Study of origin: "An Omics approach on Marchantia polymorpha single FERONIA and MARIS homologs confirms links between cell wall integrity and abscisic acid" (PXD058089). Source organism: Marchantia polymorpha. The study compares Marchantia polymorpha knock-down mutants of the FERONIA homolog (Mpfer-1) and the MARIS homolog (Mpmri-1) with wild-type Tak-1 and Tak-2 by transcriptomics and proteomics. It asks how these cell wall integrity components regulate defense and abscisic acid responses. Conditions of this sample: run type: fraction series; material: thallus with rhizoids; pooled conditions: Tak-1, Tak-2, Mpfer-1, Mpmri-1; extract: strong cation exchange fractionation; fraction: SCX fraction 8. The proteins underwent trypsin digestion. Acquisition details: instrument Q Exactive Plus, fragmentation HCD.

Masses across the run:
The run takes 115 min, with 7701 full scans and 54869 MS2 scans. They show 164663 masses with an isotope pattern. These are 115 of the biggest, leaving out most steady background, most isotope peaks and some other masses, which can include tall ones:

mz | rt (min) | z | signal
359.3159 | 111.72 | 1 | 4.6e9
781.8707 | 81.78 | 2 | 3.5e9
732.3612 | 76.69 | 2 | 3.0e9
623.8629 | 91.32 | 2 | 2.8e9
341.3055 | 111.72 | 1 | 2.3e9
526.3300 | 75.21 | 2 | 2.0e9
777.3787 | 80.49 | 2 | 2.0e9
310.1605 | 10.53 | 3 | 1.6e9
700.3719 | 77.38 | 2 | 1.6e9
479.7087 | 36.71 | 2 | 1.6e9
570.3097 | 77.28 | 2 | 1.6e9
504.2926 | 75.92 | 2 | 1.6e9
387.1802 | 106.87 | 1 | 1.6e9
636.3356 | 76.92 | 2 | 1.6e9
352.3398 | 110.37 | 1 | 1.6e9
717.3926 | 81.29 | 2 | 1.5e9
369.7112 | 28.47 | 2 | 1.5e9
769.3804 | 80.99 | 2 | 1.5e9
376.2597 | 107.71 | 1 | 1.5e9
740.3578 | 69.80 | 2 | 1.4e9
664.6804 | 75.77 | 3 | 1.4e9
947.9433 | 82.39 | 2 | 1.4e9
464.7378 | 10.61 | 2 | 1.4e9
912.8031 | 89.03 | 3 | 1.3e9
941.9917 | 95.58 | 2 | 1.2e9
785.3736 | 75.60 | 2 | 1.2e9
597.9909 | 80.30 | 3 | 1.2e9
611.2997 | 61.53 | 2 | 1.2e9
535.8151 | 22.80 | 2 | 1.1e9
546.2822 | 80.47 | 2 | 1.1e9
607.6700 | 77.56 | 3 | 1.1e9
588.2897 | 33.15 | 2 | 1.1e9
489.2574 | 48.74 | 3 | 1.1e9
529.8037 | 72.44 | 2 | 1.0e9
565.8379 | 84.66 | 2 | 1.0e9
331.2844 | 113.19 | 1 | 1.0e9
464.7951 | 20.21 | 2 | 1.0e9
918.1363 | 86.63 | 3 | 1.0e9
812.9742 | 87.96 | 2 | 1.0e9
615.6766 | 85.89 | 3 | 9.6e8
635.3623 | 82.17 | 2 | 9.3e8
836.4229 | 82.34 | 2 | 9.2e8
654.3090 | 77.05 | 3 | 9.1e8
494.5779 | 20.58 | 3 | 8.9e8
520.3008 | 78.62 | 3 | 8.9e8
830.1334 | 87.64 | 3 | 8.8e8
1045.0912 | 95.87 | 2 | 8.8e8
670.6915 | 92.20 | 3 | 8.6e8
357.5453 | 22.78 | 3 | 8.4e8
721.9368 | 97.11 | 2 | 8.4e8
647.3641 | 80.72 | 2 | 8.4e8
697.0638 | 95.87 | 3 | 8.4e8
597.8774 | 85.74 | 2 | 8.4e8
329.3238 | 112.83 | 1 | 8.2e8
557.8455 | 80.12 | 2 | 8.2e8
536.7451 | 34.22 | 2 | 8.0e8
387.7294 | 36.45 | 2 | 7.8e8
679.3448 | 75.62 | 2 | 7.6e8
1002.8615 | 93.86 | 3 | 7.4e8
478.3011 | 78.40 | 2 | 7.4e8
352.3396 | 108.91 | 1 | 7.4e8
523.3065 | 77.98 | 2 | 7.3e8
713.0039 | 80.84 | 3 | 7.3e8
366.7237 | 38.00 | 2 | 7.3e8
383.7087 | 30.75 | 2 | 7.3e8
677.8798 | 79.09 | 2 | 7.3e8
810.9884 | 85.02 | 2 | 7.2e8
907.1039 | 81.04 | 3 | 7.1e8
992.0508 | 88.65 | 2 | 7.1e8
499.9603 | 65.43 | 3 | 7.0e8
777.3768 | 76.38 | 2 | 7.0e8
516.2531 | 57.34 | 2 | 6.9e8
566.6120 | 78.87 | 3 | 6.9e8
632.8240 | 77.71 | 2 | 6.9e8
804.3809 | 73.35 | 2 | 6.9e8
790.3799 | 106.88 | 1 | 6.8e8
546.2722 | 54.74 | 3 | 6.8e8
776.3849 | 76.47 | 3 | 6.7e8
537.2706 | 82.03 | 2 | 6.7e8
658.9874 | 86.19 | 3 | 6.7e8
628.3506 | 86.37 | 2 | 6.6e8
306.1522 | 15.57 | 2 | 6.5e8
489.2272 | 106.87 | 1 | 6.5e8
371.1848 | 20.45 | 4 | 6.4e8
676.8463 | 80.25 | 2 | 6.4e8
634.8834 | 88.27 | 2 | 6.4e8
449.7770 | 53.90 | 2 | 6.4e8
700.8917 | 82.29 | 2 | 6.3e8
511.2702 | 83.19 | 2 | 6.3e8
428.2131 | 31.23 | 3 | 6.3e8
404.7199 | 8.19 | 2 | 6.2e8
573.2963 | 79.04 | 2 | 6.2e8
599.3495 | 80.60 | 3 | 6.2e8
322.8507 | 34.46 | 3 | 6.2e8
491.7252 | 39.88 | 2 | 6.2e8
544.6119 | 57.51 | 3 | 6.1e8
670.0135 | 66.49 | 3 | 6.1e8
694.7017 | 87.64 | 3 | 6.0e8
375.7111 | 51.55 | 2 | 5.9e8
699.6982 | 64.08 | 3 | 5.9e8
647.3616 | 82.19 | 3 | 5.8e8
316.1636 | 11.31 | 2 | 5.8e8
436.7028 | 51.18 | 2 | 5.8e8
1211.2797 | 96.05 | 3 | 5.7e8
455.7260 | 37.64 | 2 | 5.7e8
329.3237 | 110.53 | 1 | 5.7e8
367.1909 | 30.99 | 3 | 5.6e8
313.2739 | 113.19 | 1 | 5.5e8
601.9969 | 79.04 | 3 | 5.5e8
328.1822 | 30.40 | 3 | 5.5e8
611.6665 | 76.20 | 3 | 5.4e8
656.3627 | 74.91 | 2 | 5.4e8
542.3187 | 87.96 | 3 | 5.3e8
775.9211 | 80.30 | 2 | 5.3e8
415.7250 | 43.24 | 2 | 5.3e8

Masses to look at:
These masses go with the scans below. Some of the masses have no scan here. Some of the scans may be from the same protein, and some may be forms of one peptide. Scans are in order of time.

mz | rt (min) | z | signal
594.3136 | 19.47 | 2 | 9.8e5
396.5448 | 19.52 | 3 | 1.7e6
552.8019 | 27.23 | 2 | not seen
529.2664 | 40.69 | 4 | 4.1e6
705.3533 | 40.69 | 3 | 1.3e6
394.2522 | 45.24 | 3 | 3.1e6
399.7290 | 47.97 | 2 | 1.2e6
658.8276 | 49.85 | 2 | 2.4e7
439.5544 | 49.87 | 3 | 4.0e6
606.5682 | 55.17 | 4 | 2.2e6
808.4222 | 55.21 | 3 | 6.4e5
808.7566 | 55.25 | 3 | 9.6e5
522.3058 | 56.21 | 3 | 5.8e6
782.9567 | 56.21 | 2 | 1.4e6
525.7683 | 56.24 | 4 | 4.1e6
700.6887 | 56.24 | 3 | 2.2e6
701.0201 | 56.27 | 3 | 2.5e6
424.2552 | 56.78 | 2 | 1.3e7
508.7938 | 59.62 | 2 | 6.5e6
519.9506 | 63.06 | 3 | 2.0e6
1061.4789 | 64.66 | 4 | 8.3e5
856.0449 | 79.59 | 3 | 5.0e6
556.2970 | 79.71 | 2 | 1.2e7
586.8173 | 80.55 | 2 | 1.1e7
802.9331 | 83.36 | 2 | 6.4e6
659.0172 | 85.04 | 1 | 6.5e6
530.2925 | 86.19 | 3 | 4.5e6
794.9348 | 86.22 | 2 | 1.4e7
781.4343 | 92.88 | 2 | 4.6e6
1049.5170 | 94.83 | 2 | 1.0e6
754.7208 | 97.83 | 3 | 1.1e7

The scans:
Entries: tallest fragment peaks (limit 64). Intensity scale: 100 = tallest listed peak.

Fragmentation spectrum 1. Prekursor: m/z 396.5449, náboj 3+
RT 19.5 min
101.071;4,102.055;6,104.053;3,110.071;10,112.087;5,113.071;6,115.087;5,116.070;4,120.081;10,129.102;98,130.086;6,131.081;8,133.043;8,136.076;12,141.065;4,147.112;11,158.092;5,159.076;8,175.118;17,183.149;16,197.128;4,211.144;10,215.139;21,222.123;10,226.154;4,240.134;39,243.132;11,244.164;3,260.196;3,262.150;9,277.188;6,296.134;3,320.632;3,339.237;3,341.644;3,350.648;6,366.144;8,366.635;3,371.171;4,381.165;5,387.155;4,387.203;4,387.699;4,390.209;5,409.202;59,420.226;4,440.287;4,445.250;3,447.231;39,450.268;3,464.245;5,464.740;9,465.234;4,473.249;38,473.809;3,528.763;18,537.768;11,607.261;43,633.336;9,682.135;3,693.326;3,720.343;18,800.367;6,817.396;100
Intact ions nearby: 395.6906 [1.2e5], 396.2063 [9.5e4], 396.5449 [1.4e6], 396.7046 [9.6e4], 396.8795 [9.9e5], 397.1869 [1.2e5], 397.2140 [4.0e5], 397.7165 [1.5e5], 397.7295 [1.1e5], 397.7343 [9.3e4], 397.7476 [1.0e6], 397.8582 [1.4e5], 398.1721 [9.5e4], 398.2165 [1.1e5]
Fragment matches:
y1 +R	175.118
y2 +S	262.150
y3 +Q	390.209
y4 +G	447.231
y5 +C[+57.0215]	607.261
y6 +L	720.343
y7 +P	817.396
y7(2+)	409.202
y8(2+) +K	473.249
y9(2+) +E	537.768
b2 +LE	243.132
y1-NH3	158.092
y7-NH3	800.367
y8-H2O(2+)	464.245
y8-NH3(2+)	464.740
y9-H2O(2+)	528.763
b4-H2O	450.268
a2	215.139
int. PL-CO	183.149
int. PL	211.144
int. KP	226.154
int. KPL	339.237
int. PLC[+57.0215]	371.171
imm(Q)	101.071
imm(E)	102.055
imm(R-NH3)	112.087
imm(C(cam))	133.043
Candidate peptides:
  LEKPLC[+57.0215]GQSR | 0.99
Protein: Pantoate--beta-alanine ligase (Mp_3g05500, A0AAF6AXQ0)

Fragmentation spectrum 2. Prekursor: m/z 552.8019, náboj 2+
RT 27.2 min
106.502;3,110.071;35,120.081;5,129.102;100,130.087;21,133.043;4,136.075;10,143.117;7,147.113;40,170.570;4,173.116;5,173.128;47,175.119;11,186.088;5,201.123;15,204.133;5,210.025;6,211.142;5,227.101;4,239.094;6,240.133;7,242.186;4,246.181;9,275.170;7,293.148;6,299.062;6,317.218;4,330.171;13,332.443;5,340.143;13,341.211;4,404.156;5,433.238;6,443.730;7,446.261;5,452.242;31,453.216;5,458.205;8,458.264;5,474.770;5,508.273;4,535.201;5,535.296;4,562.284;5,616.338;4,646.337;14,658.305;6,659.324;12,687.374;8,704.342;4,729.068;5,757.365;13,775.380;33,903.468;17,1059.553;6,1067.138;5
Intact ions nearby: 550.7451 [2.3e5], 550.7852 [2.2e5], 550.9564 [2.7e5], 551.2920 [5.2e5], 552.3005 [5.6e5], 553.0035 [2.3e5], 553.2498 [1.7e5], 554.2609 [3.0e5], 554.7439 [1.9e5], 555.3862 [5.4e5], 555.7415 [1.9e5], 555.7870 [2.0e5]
Fragment matches:
y1 +K	147.113
y2 +V	246.181
y3 +A	317.218
y4 +E	446.261
y6 +AE	646.337
y7 +E	775.380
y8 +K	903.468
y8(2+)	452.242
b2 +SL	201.123
b4 +KE	458.264
y1-H2O	129.102
y1-NH3	130.087
y7-H2O	757.365
y8-NH3(2+)	443.730
a2	173.128
int. LK	242.186
Candidate peptides:
  SLKEAEEAVK selected as M+1 | 0.99
Protein: Pantoate--beta-alanine ligase (Mp_3g05500, A0AAF6AXQ0)

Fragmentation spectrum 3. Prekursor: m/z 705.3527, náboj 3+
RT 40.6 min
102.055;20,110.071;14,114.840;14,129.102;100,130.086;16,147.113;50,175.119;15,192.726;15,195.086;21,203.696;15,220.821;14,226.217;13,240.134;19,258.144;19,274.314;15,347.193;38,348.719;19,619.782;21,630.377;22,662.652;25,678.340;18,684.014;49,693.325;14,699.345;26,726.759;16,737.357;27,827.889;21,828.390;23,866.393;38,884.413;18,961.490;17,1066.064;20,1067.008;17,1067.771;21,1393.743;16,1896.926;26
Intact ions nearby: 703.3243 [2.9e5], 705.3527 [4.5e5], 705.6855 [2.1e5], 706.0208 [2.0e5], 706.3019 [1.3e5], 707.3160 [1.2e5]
Fragment matches:
y1 +K	147.113
y3 +AE	347.193
y6 +GLL	630.377
y18(3+)	662.652
b7	737.357
b8 +E	866.393
b11(2+) +KED	619.782
b15(2+)	827.889
y1-H2O	129.102
y1-NH3	130.086
y2-H2O	258.144
precursor-CH4SO(3+)	684.014
precursor-H2O(3+)	699.345
imm(E)	102.055
imm(H)	110.071
b15(2+) iso1	828.390
Candidate peptides:
  KGGHEEVEKEDM[+15.9949]VGLLAEK | 0.90
Protein: GrpE protein homolog (Mp_7g19490, A0AAF6C1G5)

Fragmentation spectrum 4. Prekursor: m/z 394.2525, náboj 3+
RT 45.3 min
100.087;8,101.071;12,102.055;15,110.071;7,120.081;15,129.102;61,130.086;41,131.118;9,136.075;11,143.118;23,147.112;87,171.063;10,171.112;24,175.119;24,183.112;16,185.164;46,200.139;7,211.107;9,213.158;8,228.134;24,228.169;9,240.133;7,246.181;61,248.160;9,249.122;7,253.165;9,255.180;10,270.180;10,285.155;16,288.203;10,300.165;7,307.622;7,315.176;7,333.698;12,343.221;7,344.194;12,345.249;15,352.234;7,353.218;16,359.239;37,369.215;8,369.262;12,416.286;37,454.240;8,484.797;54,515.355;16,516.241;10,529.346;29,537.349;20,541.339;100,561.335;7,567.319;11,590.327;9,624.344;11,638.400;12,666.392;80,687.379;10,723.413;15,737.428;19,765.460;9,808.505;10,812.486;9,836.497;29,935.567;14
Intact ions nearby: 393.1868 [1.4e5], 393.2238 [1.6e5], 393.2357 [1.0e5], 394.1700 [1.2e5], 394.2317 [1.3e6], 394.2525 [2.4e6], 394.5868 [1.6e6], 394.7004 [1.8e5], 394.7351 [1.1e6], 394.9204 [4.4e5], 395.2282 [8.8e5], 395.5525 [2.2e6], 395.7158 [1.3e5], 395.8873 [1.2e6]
Fragment matches:
y1 +K	147.112
y2 +V	246.181
y3 +V	345.249
y4 +A	416.286
y5 +V	515.355
y8 +PAE	812.486
y9(2+) +R	484.797
y10(2+) +I	541.339
b2 +VI	213.158
b3 +R	369.262
b5 +PA	537.349
b6 +E	666.392
b6(2+)	333.698
b7 +V	765.460
b8 +A	836.497
b9 +V	935.567
y1-H2O	129.102
y1-NH3	130.086
y2-H2O	228.169
b3-NH3	352.234
a2	185.164
a6	638.400
a8	808.505
int. VA-CO	143.118
int. VA	171.112
int. VAV	270.180
int. RPAE	454.240
imm(E)	102.055
Candidate peptides:
  VIRPAEVAVVK | 0.99
Protein: GrpE protein homolog (Mp_7g19490, A0AAF6C1G5)

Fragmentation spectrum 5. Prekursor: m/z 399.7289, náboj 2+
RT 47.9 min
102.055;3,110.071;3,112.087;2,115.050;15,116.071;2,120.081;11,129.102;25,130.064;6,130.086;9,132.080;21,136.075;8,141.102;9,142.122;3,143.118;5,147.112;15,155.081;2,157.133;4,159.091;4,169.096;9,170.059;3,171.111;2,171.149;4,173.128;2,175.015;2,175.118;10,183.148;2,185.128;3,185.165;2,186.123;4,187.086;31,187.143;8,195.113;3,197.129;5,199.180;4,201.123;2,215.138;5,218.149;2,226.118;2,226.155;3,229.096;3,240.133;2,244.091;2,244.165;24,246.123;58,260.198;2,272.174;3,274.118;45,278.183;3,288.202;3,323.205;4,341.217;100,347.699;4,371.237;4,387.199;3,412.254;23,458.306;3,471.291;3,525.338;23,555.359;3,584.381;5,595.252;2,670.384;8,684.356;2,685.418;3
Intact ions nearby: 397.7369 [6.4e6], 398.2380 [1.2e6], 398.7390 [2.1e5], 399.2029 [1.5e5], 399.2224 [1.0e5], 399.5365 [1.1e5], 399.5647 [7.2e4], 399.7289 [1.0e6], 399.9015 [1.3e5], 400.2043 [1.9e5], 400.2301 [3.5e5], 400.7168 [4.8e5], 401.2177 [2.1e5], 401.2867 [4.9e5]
Fragment matches:
y1 +K	147.112
y2 +P	244.165
y3 +P	341.217
y4 +A	412.254
y5 +I	525.338
b2 +SW	274.118
b3 +I	387.199
y1-H2O	129.102
y1-NH3	130.086
y2-H2O	226.155
y3-H2O	323.205
y6-NH3(2+)	347.699
a2	246.123
int. AP-CO	141.102
int. IA-CO	157.133
int. AP	169.096
int. IA	185.128
int. PP	195.113
imm(W)	159.091
Candidate peptides:
  SWIAPPK | 0.85
  SWLAPPK | 0.10
Leucine and isoleucine cannot be told apart here.
Protein: Pre-mRNA-processing factor 17 (AXG93_3340s1060, A0A176VSF6)

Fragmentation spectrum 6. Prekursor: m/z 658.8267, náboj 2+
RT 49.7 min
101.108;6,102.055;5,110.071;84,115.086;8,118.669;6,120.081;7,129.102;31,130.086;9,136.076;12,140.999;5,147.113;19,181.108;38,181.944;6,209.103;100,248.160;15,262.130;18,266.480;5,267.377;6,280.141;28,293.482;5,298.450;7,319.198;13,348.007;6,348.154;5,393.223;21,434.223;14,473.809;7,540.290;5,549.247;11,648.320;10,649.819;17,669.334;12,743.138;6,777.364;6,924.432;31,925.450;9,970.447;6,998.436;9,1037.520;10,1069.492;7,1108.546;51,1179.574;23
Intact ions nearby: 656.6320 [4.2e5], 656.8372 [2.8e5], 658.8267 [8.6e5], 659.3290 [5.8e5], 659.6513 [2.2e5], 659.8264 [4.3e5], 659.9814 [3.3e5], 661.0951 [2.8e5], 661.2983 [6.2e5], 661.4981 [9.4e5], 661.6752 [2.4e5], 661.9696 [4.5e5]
Fragment matches:
y1 +K	147.113
y2 +T	248.160
y3 +A	319.198
y4 +D	434.223
y5 +D	549.247
y6 +V	648.320
y7 +E	777.364
y8 +F	924.432
y9 +I	1037.520
y10 +A	1108.546
y11 +A	1179.574
b2 +HA	209.103
b3 +A	280.141
b4 +I	393.223
b5 +F	540.290
b6 +E	669.334
b10	1069.492
y1-H2O	129.102
y1-NH3	130.086
b3-H2O	262.130
a2	181.108
precursor-H2O(2+)	649.819
imm(K)	101.108
imm(E)	102.055
imm(H)	110.071
imm(F)	120.081
Candidate peptides:
  HAAIFEVDDATK | 0.99
Protein: GrpE protein homolog (Mp_7g19490, A0AAF6C1G5)

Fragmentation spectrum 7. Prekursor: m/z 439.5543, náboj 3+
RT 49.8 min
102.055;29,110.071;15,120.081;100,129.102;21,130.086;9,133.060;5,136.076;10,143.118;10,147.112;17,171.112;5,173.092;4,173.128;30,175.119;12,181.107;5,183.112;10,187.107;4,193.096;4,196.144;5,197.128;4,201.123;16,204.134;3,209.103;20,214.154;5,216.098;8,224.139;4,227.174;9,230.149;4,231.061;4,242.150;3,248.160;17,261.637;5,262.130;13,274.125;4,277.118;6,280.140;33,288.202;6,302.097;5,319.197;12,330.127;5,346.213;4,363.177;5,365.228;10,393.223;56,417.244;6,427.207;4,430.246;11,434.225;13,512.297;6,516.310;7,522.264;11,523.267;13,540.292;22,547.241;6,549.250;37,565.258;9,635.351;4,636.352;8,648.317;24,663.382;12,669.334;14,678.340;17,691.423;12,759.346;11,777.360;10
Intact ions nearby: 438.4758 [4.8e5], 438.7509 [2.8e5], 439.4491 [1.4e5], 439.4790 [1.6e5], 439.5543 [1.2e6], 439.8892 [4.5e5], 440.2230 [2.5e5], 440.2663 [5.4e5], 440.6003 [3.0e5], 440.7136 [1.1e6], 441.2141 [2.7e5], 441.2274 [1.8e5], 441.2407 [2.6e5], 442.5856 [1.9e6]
The same neutral mass as scan 6, at another charge and at about the same time. Recurring here: scan 6's b6, y1, y2, y3, y4, y5, y6 and y7.
Fragment matches:
y1 +K	147.112
y2 +T	248.160
y3 +A	319.197
y4 +D	434.225
y5 +D	549.250
y6 +V	648.317
y7 +E	777.360
b2 +HA	209.103
b3 +A	280.140
b4 +I	393.223
b5 +F	540.292
b6 +E	669.334
y1-H2O	129.102
y1-NH3	130.086
y2-H2O	230.149
y7-H2O	759.346
b3-H2O	262.130
a2	181.107
a4	365.228
a5	512.297
int. AT	173.092
int. DD	231.061
int. FE	277.118
int. DDA	302.097
int. VDD	330.127
imm(E)	102.055
imm(H)	110.071
imm(F)	120.081
Candidate peptides:
  HAAIFEVDDATK | 0.99
Protein: GrpE protein homolog (Mp_7g19490, A0AAF6C1G5)

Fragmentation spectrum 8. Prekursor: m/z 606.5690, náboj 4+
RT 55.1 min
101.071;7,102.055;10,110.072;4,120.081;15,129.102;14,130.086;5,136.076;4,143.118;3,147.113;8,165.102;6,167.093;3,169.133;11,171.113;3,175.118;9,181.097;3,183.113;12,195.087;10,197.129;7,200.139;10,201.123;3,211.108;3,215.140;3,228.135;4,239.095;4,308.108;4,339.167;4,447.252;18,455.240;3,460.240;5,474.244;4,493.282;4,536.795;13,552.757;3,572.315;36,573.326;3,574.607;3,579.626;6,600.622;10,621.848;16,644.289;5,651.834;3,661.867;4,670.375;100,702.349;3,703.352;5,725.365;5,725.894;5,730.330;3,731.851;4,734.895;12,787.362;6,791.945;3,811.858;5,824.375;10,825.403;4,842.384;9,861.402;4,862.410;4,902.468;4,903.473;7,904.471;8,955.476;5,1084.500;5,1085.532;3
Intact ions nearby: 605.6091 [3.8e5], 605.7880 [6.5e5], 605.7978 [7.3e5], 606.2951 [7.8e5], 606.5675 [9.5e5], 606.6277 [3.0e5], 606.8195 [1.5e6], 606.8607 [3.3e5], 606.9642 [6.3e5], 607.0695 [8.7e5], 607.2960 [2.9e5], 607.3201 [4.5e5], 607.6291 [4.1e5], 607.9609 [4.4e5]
Fragment matches:
y1 +R	175.118
y9(2+)	493.282
y10(2+) +S	536.795
y11(2+) +A	572.315
y12(2+) +V	621.848
y13(2+) +P	670.375
y13(3+)	447.252
y14(2+) +E	734.895
b2 +AK	200.139
b6	644.289
b8 +PT	842.384
b9 +L	955.476
y13-NH3(2+)	661.867
y14-H2O(2+)	725.894
b2-NH3	183.113
b8-H2O	824.375
int. VA-CO	143.118
int. PV-CO	169.133
int. VA	171.113
int. PV	197.129
int. TL	215.140
imm(Q)	101.071
imm(E)	102.055
Candidate peptides:
  AKEEDAPTLEPVASSATGRPQIR | 0.90
Protein: Transcription factor CBF/NF-Y/archaeal histone domain-containing protein (AXG93_2727s1310, A0A176VEK2)

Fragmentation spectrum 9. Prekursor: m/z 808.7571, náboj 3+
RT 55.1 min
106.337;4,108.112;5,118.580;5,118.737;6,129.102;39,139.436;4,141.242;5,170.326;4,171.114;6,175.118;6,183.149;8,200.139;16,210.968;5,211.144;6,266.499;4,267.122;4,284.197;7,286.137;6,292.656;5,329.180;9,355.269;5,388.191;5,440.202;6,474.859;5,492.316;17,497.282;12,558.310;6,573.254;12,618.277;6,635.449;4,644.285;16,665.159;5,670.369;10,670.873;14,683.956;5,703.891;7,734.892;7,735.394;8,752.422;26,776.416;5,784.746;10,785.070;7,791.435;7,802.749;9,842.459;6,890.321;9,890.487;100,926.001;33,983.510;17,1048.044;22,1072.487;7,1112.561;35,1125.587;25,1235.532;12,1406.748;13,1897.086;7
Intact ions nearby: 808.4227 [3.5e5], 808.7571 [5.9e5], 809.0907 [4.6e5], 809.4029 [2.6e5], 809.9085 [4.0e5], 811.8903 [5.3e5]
Fragment matches:
y1 +R	175.118
y13(2+)	670.369
y14(2+) +E	734.892
y15(2+) +L	791.435
y17(2+) +PT	890.487
y18(2+) +A	926.001
y19(2+) +D	983.510
y20(2+) +E	1048.044
y21(2+) +E	1112.561
b2 +AK	200.139
b3 +E	329.180
b5 +ED	573.254
b6 +A	644.285
precursor-NH3(3+)	802.749
int. VA	171.114
y13(2+) iso1	670.873
y14(2+) iso1	735.394
Candidate peptides:
  AKEEDAPTLEPVASSATGRPQIR selected as M+1 | 0.90
Protein: Transcription factor CBF/NF-Y/archaeal histone domain-containing protein (AXG93_2727s1310, A0A176VEK2)

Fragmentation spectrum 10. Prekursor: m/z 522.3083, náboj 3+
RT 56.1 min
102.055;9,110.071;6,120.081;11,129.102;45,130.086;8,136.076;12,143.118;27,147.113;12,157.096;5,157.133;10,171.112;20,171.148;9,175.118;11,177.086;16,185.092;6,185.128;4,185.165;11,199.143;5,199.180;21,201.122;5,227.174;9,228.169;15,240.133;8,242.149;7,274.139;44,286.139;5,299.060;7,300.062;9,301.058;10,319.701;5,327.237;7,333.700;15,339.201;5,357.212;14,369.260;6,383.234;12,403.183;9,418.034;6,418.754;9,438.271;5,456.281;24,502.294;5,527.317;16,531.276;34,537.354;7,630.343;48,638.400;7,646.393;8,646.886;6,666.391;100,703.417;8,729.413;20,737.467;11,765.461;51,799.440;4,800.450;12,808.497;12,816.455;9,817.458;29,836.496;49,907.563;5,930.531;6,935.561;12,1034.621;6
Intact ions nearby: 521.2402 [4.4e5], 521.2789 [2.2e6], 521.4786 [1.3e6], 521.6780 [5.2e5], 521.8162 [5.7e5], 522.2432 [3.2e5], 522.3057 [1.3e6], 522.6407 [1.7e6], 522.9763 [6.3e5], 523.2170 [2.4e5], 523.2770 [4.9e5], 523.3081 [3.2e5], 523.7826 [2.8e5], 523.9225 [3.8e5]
Compared with scan 4, this peptide measures about 384.17 Da heavier. The peaks in common include that scan's b3, b5, b6, b6(2+), b7, b8 and b9. Moved by the same mass: scan 4's y1 to 531.276 (y5 here), y2 to 630.343 (y6 here), y3 to 729.413 (y7 here), y4 to 800.450 (y8 here).
Fragment matches:
y2 +SA	177.086
y3 +P	274.139
y4 +E	403.183
y5 +K	531.276
y6 +V	630.343
y7 +V	729.413
y8 +A	800.450
b3 +VIR	369.260
b5 +PA	537.354
b6 +E	666.391
b6(2+)	333.700
b7 +V	765.461
b7(2+)	383.234
b8 +A	836.496
b8(2+)	418.754
b9 +V	935.561
b12(2+) +VKE	646.393
a2	185.165
a6	638.400
a7	737.467
a8	808.497
int. VA-CO	143.118
int. PS-CO	157.096
int. VA	171.112
int. VV-CO	171.148
int. PS	185.092
int. VV	199.143
int. VK	228.169
int. VVK	327.237
int. VKE-H2O	339.201
int. VKE	357.212
int. VVKE	456.281
imm(E)	102.055
Candidate peptides:
  VIRPAEVAVVKEPSA | 0.99
Protein: GrpE protein homolog (Mp_7g19490, A0AAF6C1G5)

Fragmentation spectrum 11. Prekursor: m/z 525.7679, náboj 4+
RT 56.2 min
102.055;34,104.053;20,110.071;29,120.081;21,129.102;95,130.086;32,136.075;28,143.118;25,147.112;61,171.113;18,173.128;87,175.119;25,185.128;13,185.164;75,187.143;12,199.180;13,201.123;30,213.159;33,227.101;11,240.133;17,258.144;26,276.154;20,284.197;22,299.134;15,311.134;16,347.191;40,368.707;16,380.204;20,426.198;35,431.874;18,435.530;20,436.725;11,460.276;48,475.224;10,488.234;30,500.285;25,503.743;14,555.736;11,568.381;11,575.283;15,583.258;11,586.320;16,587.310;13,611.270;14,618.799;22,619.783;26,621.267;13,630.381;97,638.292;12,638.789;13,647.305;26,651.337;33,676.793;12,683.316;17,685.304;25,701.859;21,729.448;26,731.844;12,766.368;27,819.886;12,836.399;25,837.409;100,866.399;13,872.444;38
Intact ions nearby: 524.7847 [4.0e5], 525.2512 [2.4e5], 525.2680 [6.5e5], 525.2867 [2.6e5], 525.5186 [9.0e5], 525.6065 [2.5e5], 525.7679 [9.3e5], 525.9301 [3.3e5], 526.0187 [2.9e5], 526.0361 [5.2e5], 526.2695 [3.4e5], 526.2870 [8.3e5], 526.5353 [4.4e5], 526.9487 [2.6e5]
Fragment matches:
y1 +K	147.112
y2 +E	276.154
y3 +A	347.191
y4 +L	460.276
y6 +GL	630.381
y7 +V	729.448
b4	380.204
b6 +EE	638.292
b8 +VE	866.399
b11(2+) +KED	619.783
b12(2+) +M	685.304
b15(2+) +VGL	819.886
y1-H2O	129.102
y1-NH3	130.086
y2-H2O	258.144
b6-NH3	621.267
b6-NH3(2+)	311.134
b11-NH3(2+)	611.270
b12-NH3(2+)	676.793
int. GLL	284.197
imm(E)	102.055
imm(M)	104.053
imm(H)	110.071
Candidate peptides:
  KGGHEEVEKEDMVGLLAEK selected as M+2 | 0.99
Protein: GrpE protein homolog (Mp_7g19490, A0AAF6C1G5)

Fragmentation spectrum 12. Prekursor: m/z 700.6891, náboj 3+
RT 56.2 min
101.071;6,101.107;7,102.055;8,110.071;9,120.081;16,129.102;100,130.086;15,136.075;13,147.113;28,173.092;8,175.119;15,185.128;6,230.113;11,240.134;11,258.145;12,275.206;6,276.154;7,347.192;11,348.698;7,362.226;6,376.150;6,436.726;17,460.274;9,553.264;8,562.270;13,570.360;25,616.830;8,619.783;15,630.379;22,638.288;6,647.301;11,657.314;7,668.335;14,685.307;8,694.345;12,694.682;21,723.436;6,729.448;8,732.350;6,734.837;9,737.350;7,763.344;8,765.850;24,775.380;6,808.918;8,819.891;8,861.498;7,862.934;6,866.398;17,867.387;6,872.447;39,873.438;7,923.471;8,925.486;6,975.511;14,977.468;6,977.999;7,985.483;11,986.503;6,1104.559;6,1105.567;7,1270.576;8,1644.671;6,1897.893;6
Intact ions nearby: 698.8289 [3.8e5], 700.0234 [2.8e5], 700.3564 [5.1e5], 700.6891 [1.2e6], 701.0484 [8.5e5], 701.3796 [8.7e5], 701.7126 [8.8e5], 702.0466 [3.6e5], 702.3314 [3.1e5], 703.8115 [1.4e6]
Fragment matches:
y1 +K	147.113
y2 +E	276.154
y3 +A	347.192
y4 +L	460.274
y6 +GL	630.379
y7 +V	729.448
y9 +DM	975.511
y10 +E	1104.559
y11(2+) +K	616.830
y18(2+)	985.483
b6	638.288
b7 +V	737.350
b8 +E	866.398
b10(2+) +KE	562.270
b11(2+) +D	619.783
b12(2+) +M	685.307
b13(2+) +V	734.837
b14(2+) +G	763.344
b15(2+) +L	819.891
y1-H2O	129.102
y1-NH3	130.086
y2-H2O	258.145
b9-NH3	977.468
b10-H2O(2+)	553.264
a1	101.107
precursor-NH3(3+)	694.345
imm(E)	102.055
imm(H)	110.071
precursor-NH3(3+) iso1	694.682
y10 iso1	1105.567
Candidate peptides:
  KGGHEEVEKEDMVGLLAEK selected as M+2 | 0.99
Protein: GrpE protein homolog (Mp_7g19490, A0AAF6C1G5)

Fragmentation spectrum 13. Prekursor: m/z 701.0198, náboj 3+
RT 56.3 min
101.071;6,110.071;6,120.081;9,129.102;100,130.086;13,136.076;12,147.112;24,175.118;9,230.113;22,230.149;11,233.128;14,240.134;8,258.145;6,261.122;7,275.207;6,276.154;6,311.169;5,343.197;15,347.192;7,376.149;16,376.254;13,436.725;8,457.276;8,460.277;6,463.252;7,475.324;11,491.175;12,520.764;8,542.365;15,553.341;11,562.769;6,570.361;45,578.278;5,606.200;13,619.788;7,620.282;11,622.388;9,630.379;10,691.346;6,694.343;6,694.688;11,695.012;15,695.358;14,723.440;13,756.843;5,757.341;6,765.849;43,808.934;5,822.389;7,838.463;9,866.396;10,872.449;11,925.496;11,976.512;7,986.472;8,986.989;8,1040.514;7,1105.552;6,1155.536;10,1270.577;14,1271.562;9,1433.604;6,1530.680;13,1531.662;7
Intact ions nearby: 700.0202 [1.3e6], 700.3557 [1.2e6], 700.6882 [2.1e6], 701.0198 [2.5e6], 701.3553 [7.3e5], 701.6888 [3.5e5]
Fragment matches:
y1 +K	147.112
y2 +E	276.154
y3 +A	347.192
y4 +L	460.277
y6 +GL	630.379
b8	866.396
b11(2+) +KED	619.788
y1-H2O	129.102
y1-NH3	130.086
y2-H2O	258.145
b6-H2O	620.282
precursor-NH3(3+)	694.343
imm(H)	110.071
Candidate peptides:
  KGGHEEVEKEDMVGLLAEK selected as M+3 | 0.90
Protein: GrpE protein homolog (Mp_7g19490, A0AAF6C1G5)

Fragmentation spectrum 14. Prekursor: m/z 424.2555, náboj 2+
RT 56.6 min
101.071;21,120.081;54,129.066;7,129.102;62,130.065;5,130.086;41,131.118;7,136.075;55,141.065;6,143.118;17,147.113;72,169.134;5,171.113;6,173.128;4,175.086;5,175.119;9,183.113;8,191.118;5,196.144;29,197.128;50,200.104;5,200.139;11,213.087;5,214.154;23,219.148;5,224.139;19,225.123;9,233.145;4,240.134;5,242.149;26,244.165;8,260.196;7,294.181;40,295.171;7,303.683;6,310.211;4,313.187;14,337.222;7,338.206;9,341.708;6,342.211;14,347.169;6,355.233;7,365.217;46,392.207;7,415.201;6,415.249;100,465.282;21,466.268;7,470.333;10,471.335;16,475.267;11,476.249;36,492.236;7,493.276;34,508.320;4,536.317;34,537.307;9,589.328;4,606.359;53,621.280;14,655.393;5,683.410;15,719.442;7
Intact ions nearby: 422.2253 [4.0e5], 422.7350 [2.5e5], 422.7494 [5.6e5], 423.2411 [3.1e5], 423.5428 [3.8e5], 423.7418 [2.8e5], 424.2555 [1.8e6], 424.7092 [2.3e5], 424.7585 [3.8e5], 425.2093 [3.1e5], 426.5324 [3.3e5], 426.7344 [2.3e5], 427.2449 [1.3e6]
Fragment matches:
y1 +K	147.113
y2 +F	294.181
y3 +A	365.217
y4 +Q	493.276
y5 +L	606.359
y5(2+)	303.683
y6 +L	719.442
b2 +QL	242.149
b3 +L	355.233
y1-H2O	129.102
y1-NH3	130.086
y4-H2O	475.267
y4-NH3	476.249
y5-NH3	589.328
y5-NH3(2+)	295.171
b2-H2O	224.139
b2-NH3	225.123
b3-H2O	337.222
b3-NH3	338.206
b4-H2O	465.282
b4-NH3	466.268
b5-H2O	536.317
b5-NH3	537.307
a1	101.071
a2	214.154
precursor-H2O(2+)	415.249
int. QA	200.104
int. LQA	313.187
int. QAF	347.169
imm(F)	120.081
Candidate peptides:
  QLLQAFK | 0.99
Protein: GrpE protein homolog (Mp_7g19490, A0AAF6C1G5)

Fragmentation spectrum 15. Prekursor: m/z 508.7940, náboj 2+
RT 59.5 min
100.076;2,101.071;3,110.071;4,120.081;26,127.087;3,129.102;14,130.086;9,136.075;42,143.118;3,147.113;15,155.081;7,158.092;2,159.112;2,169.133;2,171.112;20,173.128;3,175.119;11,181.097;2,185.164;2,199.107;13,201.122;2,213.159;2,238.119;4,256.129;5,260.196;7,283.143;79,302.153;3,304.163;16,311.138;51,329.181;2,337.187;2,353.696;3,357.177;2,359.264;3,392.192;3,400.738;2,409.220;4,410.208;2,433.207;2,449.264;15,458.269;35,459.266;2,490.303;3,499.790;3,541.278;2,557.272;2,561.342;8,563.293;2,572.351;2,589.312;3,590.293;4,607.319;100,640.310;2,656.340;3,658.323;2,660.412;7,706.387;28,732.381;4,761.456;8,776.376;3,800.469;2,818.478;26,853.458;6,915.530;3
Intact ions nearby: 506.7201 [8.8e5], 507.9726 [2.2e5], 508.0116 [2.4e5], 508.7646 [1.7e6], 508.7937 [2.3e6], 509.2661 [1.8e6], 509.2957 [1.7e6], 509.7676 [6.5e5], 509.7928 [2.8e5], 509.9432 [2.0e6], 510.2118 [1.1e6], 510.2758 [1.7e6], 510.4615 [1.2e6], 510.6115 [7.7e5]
Fragment matches:
y1 +K	147.113
y2 +L	260.196
y3 +V	359.264
y4 +M	490.303
y5 +A	561.342
y6 +V	660.412
y7 +T	761.456
y8 +G	818.478
y9 +P	915.530
y9(2+)	458.269
b2 +TP	199.107
b3 +G	256.129
b4 +T	357.177
b7 +VAM	658.323
y1-H2O	129.102
y1-NH3	130.086
y8-H2O	800.469
y8-H2O(2+)	400.738
y9-H2O(2+)	449.264
b2-H2O	181.097
b3-H2O	238.119
b7-H2O	640.310
a2	171.112
a4	329.181
precursor-H2O(2+)	499.790
int. VAM	302.153
int. PGTVAM	557.272
Candidate peptides:
  TPGTVAMVLK | 0.99
Protein: GrpE protein homolog (Mp_7g19490, A0AAF6C1G5)
Probably co-isolated: YFVPTYAR/2 at m/z 508.76, with y1 175.119, b2 311.138, y3 409.220, b3 410.208, y5 607.319, y6 706.387, y7 853.458

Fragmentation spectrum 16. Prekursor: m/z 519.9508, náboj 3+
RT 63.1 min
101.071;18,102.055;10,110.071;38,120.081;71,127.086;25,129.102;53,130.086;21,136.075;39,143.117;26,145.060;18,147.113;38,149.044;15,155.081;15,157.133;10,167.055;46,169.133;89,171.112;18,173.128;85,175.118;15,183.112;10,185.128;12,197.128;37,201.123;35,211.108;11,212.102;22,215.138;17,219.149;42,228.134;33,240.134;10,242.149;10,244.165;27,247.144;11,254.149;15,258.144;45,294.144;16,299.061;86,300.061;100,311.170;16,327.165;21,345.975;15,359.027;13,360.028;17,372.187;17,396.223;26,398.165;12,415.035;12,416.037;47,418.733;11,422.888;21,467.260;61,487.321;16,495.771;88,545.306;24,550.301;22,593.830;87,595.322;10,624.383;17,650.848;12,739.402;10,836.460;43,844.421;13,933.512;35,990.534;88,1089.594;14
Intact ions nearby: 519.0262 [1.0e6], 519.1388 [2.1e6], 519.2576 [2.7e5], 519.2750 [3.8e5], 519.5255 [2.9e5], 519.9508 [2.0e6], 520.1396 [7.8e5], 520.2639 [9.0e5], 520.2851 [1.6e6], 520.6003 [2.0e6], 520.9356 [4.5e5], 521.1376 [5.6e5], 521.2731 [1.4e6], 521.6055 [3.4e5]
Fragment matches:
y1 +K	147.113
y5	487.321
y5(2+)	244.165
y6 +H	624.383
y7 +D	739.402
y8 +P	836.460
y8(2+)	418.733
y9 +P	933.512
y9(2+)	467.260
y10 +G	990.534
y10(2+)	495.771
y11 +V	1089.594
y11(2+)	545.306
y12(2+) +P	593.830
y13(2+) +N	650.848
b2 +SG	145.060
b3 +L	258.144
b4 +N	372.187
y1-H2O	129.102
y1-NH3	130.086
b3-H2O	240.134
b6-H2O	550.301
int. GLG	228.134
int. PVG	254.149
int. NPV	311.170
imm(H)	110.071
Candidate peptides:
  SGLNPVGPPDHGLGIK | 0.99
Protein: alpha-L-fucosidase (Mp_5g23390, A0AAF6BLG5)

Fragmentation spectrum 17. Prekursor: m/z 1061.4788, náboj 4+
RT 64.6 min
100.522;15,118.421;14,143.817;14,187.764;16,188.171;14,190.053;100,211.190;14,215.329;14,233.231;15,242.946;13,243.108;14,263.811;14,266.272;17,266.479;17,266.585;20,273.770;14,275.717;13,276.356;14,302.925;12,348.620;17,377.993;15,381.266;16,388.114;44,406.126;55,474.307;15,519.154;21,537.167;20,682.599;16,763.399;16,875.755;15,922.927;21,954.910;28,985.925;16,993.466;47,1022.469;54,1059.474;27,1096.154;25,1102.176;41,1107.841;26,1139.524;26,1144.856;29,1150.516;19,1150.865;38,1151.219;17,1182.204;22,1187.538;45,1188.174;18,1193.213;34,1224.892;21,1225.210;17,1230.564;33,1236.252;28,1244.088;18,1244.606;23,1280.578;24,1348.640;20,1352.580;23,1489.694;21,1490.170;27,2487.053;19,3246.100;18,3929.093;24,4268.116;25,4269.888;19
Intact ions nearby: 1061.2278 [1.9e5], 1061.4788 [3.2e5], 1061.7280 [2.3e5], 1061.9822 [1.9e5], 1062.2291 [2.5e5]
Fragment matches: nothing assigned
Candidate peptides: unassigned

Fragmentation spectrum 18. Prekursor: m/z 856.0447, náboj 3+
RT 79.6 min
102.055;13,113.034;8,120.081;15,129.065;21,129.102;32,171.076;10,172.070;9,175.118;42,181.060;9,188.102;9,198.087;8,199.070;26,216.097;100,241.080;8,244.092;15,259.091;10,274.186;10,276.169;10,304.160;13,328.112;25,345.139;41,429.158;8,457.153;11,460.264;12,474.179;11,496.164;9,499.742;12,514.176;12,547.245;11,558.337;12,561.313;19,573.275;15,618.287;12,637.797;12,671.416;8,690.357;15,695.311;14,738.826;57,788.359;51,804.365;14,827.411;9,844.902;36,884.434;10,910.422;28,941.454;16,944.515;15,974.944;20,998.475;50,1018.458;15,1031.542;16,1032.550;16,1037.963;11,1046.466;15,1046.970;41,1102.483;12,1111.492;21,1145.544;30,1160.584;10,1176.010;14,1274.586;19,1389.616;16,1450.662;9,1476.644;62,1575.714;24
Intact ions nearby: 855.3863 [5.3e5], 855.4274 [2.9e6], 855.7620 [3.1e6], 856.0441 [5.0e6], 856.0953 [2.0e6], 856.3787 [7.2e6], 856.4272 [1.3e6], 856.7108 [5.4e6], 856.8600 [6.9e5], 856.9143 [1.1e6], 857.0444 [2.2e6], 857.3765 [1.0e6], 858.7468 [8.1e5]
Fragment matches:
y1 +R	175.118
y2 +V	274.186
y3 +W	460.264
y4 +T	561.313
y5 +E	690.357
y6 +H	827.411
y7 +G	884.434
y8 +G	941.454
y9 +G	998.475
y9(2+)	499.742
y10 +F	1145.544
y10(2+)	573.275
y11 +E	1274.586
y11(2+)	637.797
y12 +D	1389.616
y12(2+)	695.311
y13 +S	1476.644
y13(2+)	738.826
y14 +V	1575.714
y14(2+)	788.359
y15(2+) +L	844.902
y16(2+) +M	910.422
y17(2+) +E	974.944
y18(2+) +S	1018.458
y19(2+) +G	1046.970
y20(2+) +E	1111.492
y21(2+) +E	1176.010
b2 +TN	216.097
b3 +E	345.139
b4 +E	474.179
y19-H2O(2+)	1037.963
y20-H2O(2+)	1102.483
b2-H2O	198.087
b2-NH3	199.070
b3-NH3	328.112
b4-NH3	457.153
b5-NH3	514.176
a2	188.102
int. GGG	172.070
int. EE-H2O	241.080
int. NE	244.092
int. EE	259.091
imm(E)	102.055
imm(F)	120.081
Candidate peptides:
  TNEEGSEMLVSDEFGGGHETWVR | 0.99
Protein: Pantoate--beta-alanine ligase (Mp_3g05500, A0AAF6AXQ0)
Probably co-isolated: FKPTEATLQVC[+57.0215]EESGTDLAQAIR/3 at m/z 855.43, with b2 276.169, y5 558.337, y6 671.416, y9 944.515, y10 1031.542, y11 1160.584

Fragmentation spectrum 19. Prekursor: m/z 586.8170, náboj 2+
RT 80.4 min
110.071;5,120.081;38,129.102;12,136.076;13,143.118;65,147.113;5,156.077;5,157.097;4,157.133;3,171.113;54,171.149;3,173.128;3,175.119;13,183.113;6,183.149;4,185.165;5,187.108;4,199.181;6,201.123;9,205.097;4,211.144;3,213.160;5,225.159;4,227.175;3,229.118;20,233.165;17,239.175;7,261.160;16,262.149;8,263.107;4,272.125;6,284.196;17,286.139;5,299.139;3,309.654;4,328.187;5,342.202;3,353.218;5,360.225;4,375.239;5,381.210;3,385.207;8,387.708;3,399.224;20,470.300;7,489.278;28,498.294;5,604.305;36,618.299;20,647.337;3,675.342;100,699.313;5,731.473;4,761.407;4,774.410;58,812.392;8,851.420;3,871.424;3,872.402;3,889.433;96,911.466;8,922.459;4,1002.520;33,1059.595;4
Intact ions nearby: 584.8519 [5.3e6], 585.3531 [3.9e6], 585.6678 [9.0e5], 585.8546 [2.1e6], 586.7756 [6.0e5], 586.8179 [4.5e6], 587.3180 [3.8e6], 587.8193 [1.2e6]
Fragment matches:
y1 +R	175.119
y2 +S	262.149
y3 +L	375.239
y4 +N	489.278
y5 +D	604.305
y6 +A	675.342
y7 +V	774.410
y7(2+)	387.708
y8 +D	889.433
y9 +L	1002.520
b2 +GL	171.113
b3 +L	284.196
b4 +D	399.224
b5 +V	498.294
y8-H2O	871.424
y8-NH3	872.402
b4-H2O	381.210
a2	143.118
a5	470.300
int. LS-CO	173.128
int. LS-H2O	183.113
int. LL-CO	199.181
int. LS	201.123
int. LL	227.175
int. LD	229.118
int. DVA	286.139
int. LDV	328.187
int. LLD	342.202
Candidate peptides:
  GLLDVADNLSR | 0.99
Protein: GrpE protein homolog (Mp_7g19490, A0AAF6C1G5)

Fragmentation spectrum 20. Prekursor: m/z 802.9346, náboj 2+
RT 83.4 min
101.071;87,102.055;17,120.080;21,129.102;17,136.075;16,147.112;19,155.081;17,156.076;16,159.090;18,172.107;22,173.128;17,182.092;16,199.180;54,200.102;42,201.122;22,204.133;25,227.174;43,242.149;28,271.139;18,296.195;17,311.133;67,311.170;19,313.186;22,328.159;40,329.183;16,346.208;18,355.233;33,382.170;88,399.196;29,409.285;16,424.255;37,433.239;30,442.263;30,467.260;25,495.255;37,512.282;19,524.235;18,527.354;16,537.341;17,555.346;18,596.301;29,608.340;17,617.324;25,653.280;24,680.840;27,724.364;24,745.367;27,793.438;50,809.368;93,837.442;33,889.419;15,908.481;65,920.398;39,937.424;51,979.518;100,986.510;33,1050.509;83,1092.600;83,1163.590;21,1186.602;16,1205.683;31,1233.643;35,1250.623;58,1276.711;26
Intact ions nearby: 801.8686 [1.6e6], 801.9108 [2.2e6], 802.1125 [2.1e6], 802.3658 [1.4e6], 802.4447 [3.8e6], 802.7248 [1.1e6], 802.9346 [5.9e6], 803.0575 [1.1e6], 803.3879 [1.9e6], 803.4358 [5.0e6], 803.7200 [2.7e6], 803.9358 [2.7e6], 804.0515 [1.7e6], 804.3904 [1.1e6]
Fragment matches:
y1 +K	147.112
y4 +M[+15.9949]TE	524.235
y5 +E	653.280
y7 +GV	809.368
y8 +Q	937.424
y9 +L	1050.509
y10 +L	1163.590
y11 +S	1250.623
b2 +LL	227.174
b3 +Q	355.233
b4 +S	442.263
b5 +L	555.346
y1-H2O	129.102
y7-CH4SO	745.367
y8-NH3	920.398
y9-CH4SO	986.510
y12-H2O(2+)	680.840
b4-H2O	424.255
b5-H2O	537.341
a2	199.180
a5	527.354
imm(Q)	101.071
imm(E)	102.055
Candidate peptides:
  LLQSLLQGVEM[+15.9949]TEK | 0.99
Protein: GrpE protein homolog (Mp_7g19490, A0AAF6C1G5)

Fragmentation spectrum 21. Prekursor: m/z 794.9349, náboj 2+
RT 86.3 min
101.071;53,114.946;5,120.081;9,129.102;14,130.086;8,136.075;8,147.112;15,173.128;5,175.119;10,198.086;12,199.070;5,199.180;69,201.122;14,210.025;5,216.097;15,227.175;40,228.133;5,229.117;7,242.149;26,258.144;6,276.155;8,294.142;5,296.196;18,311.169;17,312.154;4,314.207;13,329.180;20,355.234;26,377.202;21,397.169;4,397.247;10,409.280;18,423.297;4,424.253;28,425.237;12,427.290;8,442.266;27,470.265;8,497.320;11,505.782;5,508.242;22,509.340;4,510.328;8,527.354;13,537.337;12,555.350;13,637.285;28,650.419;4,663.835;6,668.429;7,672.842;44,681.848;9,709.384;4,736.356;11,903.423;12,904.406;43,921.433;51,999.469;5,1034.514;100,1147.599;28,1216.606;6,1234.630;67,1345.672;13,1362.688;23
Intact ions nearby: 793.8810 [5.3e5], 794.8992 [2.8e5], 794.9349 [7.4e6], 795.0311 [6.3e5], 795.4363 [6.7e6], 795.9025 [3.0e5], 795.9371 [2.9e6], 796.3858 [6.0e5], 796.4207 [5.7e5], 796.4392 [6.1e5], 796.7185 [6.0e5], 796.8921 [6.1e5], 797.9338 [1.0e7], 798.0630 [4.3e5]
Relative to scan 20, this peptide measures about 16.00 Da lighter. Shared peaks include scan 20's b2, b3, b4, b5 and y1. Shifted by that mass: that scan's y4 to 508.242, y5 to 637.285, y8 to 921.433, y9 to 1034.514, y10 to 1147.599.
Fragment matches:
y1 +K	147.112
y2 +E	276.155
y3 +T	377.202
y4 +M	508.242
y5 +E	637.285
y6 +V	736.356
y8 +QG	921.433
y9 +L	1034.514
y10 +L	1147.599
y11 +S	1234.630
y12 +Q	1362.688
y12(2+)	681.848
b2 +LL	227.175
b3 +Q	355.234
b4 +S	442.266
b5 +L	555.350
b6 +L	668.429
y1-H2O	129.102
y1-NH3	130.086
y2-H2O	258.144
y8-H2O	903.423
y8-NH3	904.406
y12-NH3	1345.672
y12-H2O(2+)	672.842
b4-H2O	424.253
b4-NH3	425.237
b5-H2O	537.337
b6-H2O	650.419
a2	199.180
a5	527.354
int. SL-CO	173.128
int. QS-H2O	198.086
int. SL	201.122
int. QS	216.097
int. VE	229.117
int. LQ	242.149
int. SLL-H2O	296.196
int. LQS-H2O	311.169
int. SLL	314.207
int. LQS	329.180
imm(Q)	101.071
Candidate peptides:
  LLQSLLQGVEMTEK | 0.99
Protein: GrpE protein homolog (Mp_7g19490, A0AAF6C1G5)

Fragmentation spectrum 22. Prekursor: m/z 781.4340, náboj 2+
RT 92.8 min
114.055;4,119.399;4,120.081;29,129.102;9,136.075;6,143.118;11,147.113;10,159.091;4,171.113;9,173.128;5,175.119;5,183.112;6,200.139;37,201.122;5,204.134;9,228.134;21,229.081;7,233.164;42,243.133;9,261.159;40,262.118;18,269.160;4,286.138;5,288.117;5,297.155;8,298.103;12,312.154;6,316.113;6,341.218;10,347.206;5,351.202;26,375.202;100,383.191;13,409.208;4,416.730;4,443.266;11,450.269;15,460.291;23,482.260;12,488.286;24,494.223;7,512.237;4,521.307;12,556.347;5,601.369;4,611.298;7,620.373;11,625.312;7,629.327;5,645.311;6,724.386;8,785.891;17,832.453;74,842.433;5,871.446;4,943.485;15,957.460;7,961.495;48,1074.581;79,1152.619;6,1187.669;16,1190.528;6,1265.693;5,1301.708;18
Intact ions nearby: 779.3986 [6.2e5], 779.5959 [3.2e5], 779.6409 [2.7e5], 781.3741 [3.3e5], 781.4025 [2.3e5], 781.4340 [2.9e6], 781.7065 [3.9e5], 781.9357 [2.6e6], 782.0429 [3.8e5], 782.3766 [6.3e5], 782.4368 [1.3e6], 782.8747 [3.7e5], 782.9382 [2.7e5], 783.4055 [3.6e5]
Fragment matches:
y1 +K	147.113
y2 +G	204.134
y3 +F	351.202
y4 +V	450.269
y5 +A	521.307
y6 +V	620.373
y8 +PD	832.453
y8(2+)	416.730
y9 +E	961.495
y10 +I	1074.581
y11 +I	1187.669
y12 +N	1301.708
b2 +LF	261.159
b3 +N	375.202
b4 +I	488.286
b5 +I	601.369
y1-H2O	129.102
y9-H2O	943.485
a2	233.164
a3	347.206
a4	460.291
int. VA-CO	143.118
int. VA	171.113
int. NI-CO	200.139
int. NI	228.134
int. IE	243.133
int. FN	262.118
int. DVA	286.138
int. PDV	312.154
int. NII	341.218
int. PDVA	383.191
int. PDVAV	482.260
int. PDVAVF	629.327
imm(F)	120.081
Candidate peptides:
  LFNIIEPDVAVFGK | 0.99
Protein: Pantoate--beta-alanine ligase (Mp_3g05500, A0AAF6AXQ0)

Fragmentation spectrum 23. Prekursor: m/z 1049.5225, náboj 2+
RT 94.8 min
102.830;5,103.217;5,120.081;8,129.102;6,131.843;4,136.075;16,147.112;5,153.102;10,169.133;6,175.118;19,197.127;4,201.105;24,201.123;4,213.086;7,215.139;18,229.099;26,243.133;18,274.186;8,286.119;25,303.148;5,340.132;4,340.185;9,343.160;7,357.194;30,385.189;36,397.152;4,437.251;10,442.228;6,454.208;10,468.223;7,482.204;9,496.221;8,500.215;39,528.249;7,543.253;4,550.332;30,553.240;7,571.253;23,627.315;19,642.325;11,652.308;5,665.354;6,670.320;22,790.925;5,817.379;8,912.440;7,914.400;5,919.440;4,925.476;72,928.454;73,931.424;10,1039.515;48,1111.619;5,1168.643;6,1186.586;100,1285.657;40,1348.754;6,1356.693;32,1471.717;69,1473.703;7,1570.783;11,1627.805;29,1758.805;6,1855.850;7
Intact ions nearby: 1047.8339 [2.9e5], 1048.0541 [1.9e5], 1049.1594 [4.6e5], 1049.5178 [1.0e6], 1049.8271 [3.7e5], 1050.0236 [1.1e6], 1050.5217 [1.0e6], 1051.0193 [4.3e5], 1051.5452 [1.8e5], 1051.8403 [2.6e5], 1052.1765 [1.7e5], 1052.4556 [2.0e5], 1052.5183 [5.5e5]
Fragment matches:
y1 +R	175.118
y2 +V	274.186
y3 +Y	437.251
y4 +L	550.332
y5 +D	665.354
y7 +PY	925.476
y8 +N	1039.515
y9 +F	1186.586
y10 +V	1285.657
y11 +A	1356.693
y12 +D	1471.717
y13 +V	1570.783
y14 +G	1627.805
y16(2+) +PM	928.454
b2 +LE	243.133
b3 +P	340.185
b5 +MG	528.249
b6 +V	627.315
b9 +DAV	912.440
y16-H2O(2+)	919.440
a2	215.139
int. PM-CO	201.105
int. PM	229.099
int. PMG	286.119
int. GVDA	343.160
int. PMGV	385.189
int. PMGVD	500.215
int. PMGVDA	571.253
imm(F)	120.081
imm(Y)	136.075
Candidate peptides:
  LEPMGVDAVFNPYDLYVR | 0.99
Protein: Pantoate--beta-alanine ligase (Mp_3g05500, A0AAF6AXQ0)

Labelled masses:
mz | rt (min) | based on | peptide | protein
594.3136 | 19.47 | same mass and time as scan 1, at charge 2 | LEKPLC[+57.0215]GQSR | Pantoate--beta-alanine ligase (A0AAF6AXQ0)
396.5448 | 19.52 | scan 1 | LEKPLC[+57.0215]GQSR | Pantoate--beta-alanine ligase (A0AAF6AXQ0)
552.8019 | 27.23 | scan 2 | SLKEAEEAVK selected as M+1 | Pantoate--beta-alanine ligase (A0AAF6AXQ0)
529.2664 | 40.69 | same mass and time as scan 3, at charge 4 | KGGHEEVEKEDM[+15.9949]VGLLAEK | GrpE protein homolog (A0AAF6C1G5)
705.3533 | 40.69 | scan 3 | KGGHEEVEKEDM[+15.9949]VGLLAEK | GrpE protein homolog (A0AAF6C1G5)
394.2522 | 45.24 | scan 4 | VIRPAEVAVVK | GrpE protein homolog (A0AAF6C1G5)
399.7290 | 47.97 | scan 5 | SWIAPPK | Pre-mRNA-processing factor 17 (A0A176VSF6)
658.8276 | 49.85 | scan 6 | HAAIFEVDDATK | GrpE protein homolog (A0AAF6C1G5)
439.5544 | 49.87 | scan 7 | HAAIFEVDDATK | GrpE protein homolog (A0AAF6C1G5)
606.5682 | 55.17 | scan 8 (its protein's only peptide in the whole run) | AKEEDAPTLEPVASSATGRPQIR | Transcription factor CBF/NF-Y/archaeal histone domain-containing protein (A0A176VEK2) (rests on one peptide)
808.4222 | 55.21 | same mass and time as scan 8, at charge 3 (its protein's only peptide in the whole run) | AKEEDAPTLEPVASSATGRPQIR | Transcription factor CBF/NF-Y/archaeal histone domain-containing protein (A0A176VEK2) (rests on one peptide)
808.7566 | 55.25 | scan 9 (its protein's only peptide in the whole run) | AKEEDAPTLEPVASSATGRPQIR selected as M+1 | Transcription factor CBF/NF-Y/archaeal histone domain-containing protein (A0A176VEK2) (rests on one peptide)
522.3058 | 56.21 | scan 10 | VIRPAEVAVVKEPSA | GrpE protein homolog (A0AAF6C1G5)
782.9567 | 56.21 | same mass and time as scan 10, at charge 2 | VIRPAEVAVVKEPSA | GrpE protein homolog (A0AAF6C1G5)
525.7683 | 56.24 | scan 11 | KGGHEEVEKEDMVGLLAEK selected as M+2 | GrpE protein homolog (A0AAF6C1G5)
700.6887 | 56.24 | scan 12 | KGGHEEVEKEDMVGLLAEK selected as M+2 | GrpE protein homolog (A0AAF6C1G5)
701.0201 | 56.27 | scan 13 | KGGHEEVEKEDMVGLLAEK selected as M+3 | GrpE protein homolog (A0AAF6C1G5)
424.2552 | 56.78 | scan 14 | QLLQAFK | GrpE protein homolog (A0AAF6C1G5)
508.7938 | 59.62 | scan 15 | TPGTVAMVLK | GrpE protein homolog (A0AAF6C1G5)
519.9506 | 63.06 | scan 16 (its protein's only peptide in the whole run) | SGLNPVGPPDHGLGIK | alpha-L-fucosidase (A0AAF6BLG5) (rests on one peptide)
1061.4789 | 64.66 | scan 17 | unknown | -
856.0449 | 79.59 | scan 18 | TNEEGSEMLVSDEFGGGHETWVR | Pantoate--beta-alanine ligase (A0AAF6AXQ0)
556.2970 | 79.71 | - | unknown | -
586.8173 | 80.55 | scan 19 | GLLDVADNLSR | GrpE protein homolog (A0AAF6C1G5)
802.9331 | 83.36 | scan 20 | LLQSLLQGVEM[+15.9949]TEK | GrpE protein homolog (A0AAF6C1G5)
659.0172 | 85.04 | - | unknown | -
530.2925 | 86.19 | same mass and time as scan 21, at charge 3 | LLQSLLQGVEMTEK | GrpE protein homolog (A0AAF6C1G5)
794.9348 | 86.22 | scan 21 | LLQSLLQGVEMTEK | GrpE protein homolog (A0AAF6C1G5)
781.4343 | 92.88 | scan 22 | LFNIIEPDVAVFGK | Pantoate--beta-alanine ligase (A0AAF6AXQ0)
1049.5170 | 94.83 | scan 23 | LEPMGVDAVFNPYDLYVR | Pantoate--beta-alanine ligase (A0AAF6AXQ0)
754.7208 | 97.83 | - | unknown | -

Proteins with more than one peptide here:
- Scans 1, 2, 18, 22 and 23: 5 peptides of Pantoate--beta-alanine ligase (Mp_3g05500, A0AAF6AXQ0). These scans cover residues 85-102, 112-134, 138-147, 161-174 and 231-240 of its 304 residues.
- Scans 3, 4, 6, 7, 10, 11, 12, 13, 14, 15, 19, 20 and 21: 8 peptides of GrpE protein homolog (Mp_7g19490, A0AAF6C1G5). These scans cover residues 124-142, 192-202, 226-246, 265-286 and 295-309 of its 309 residues.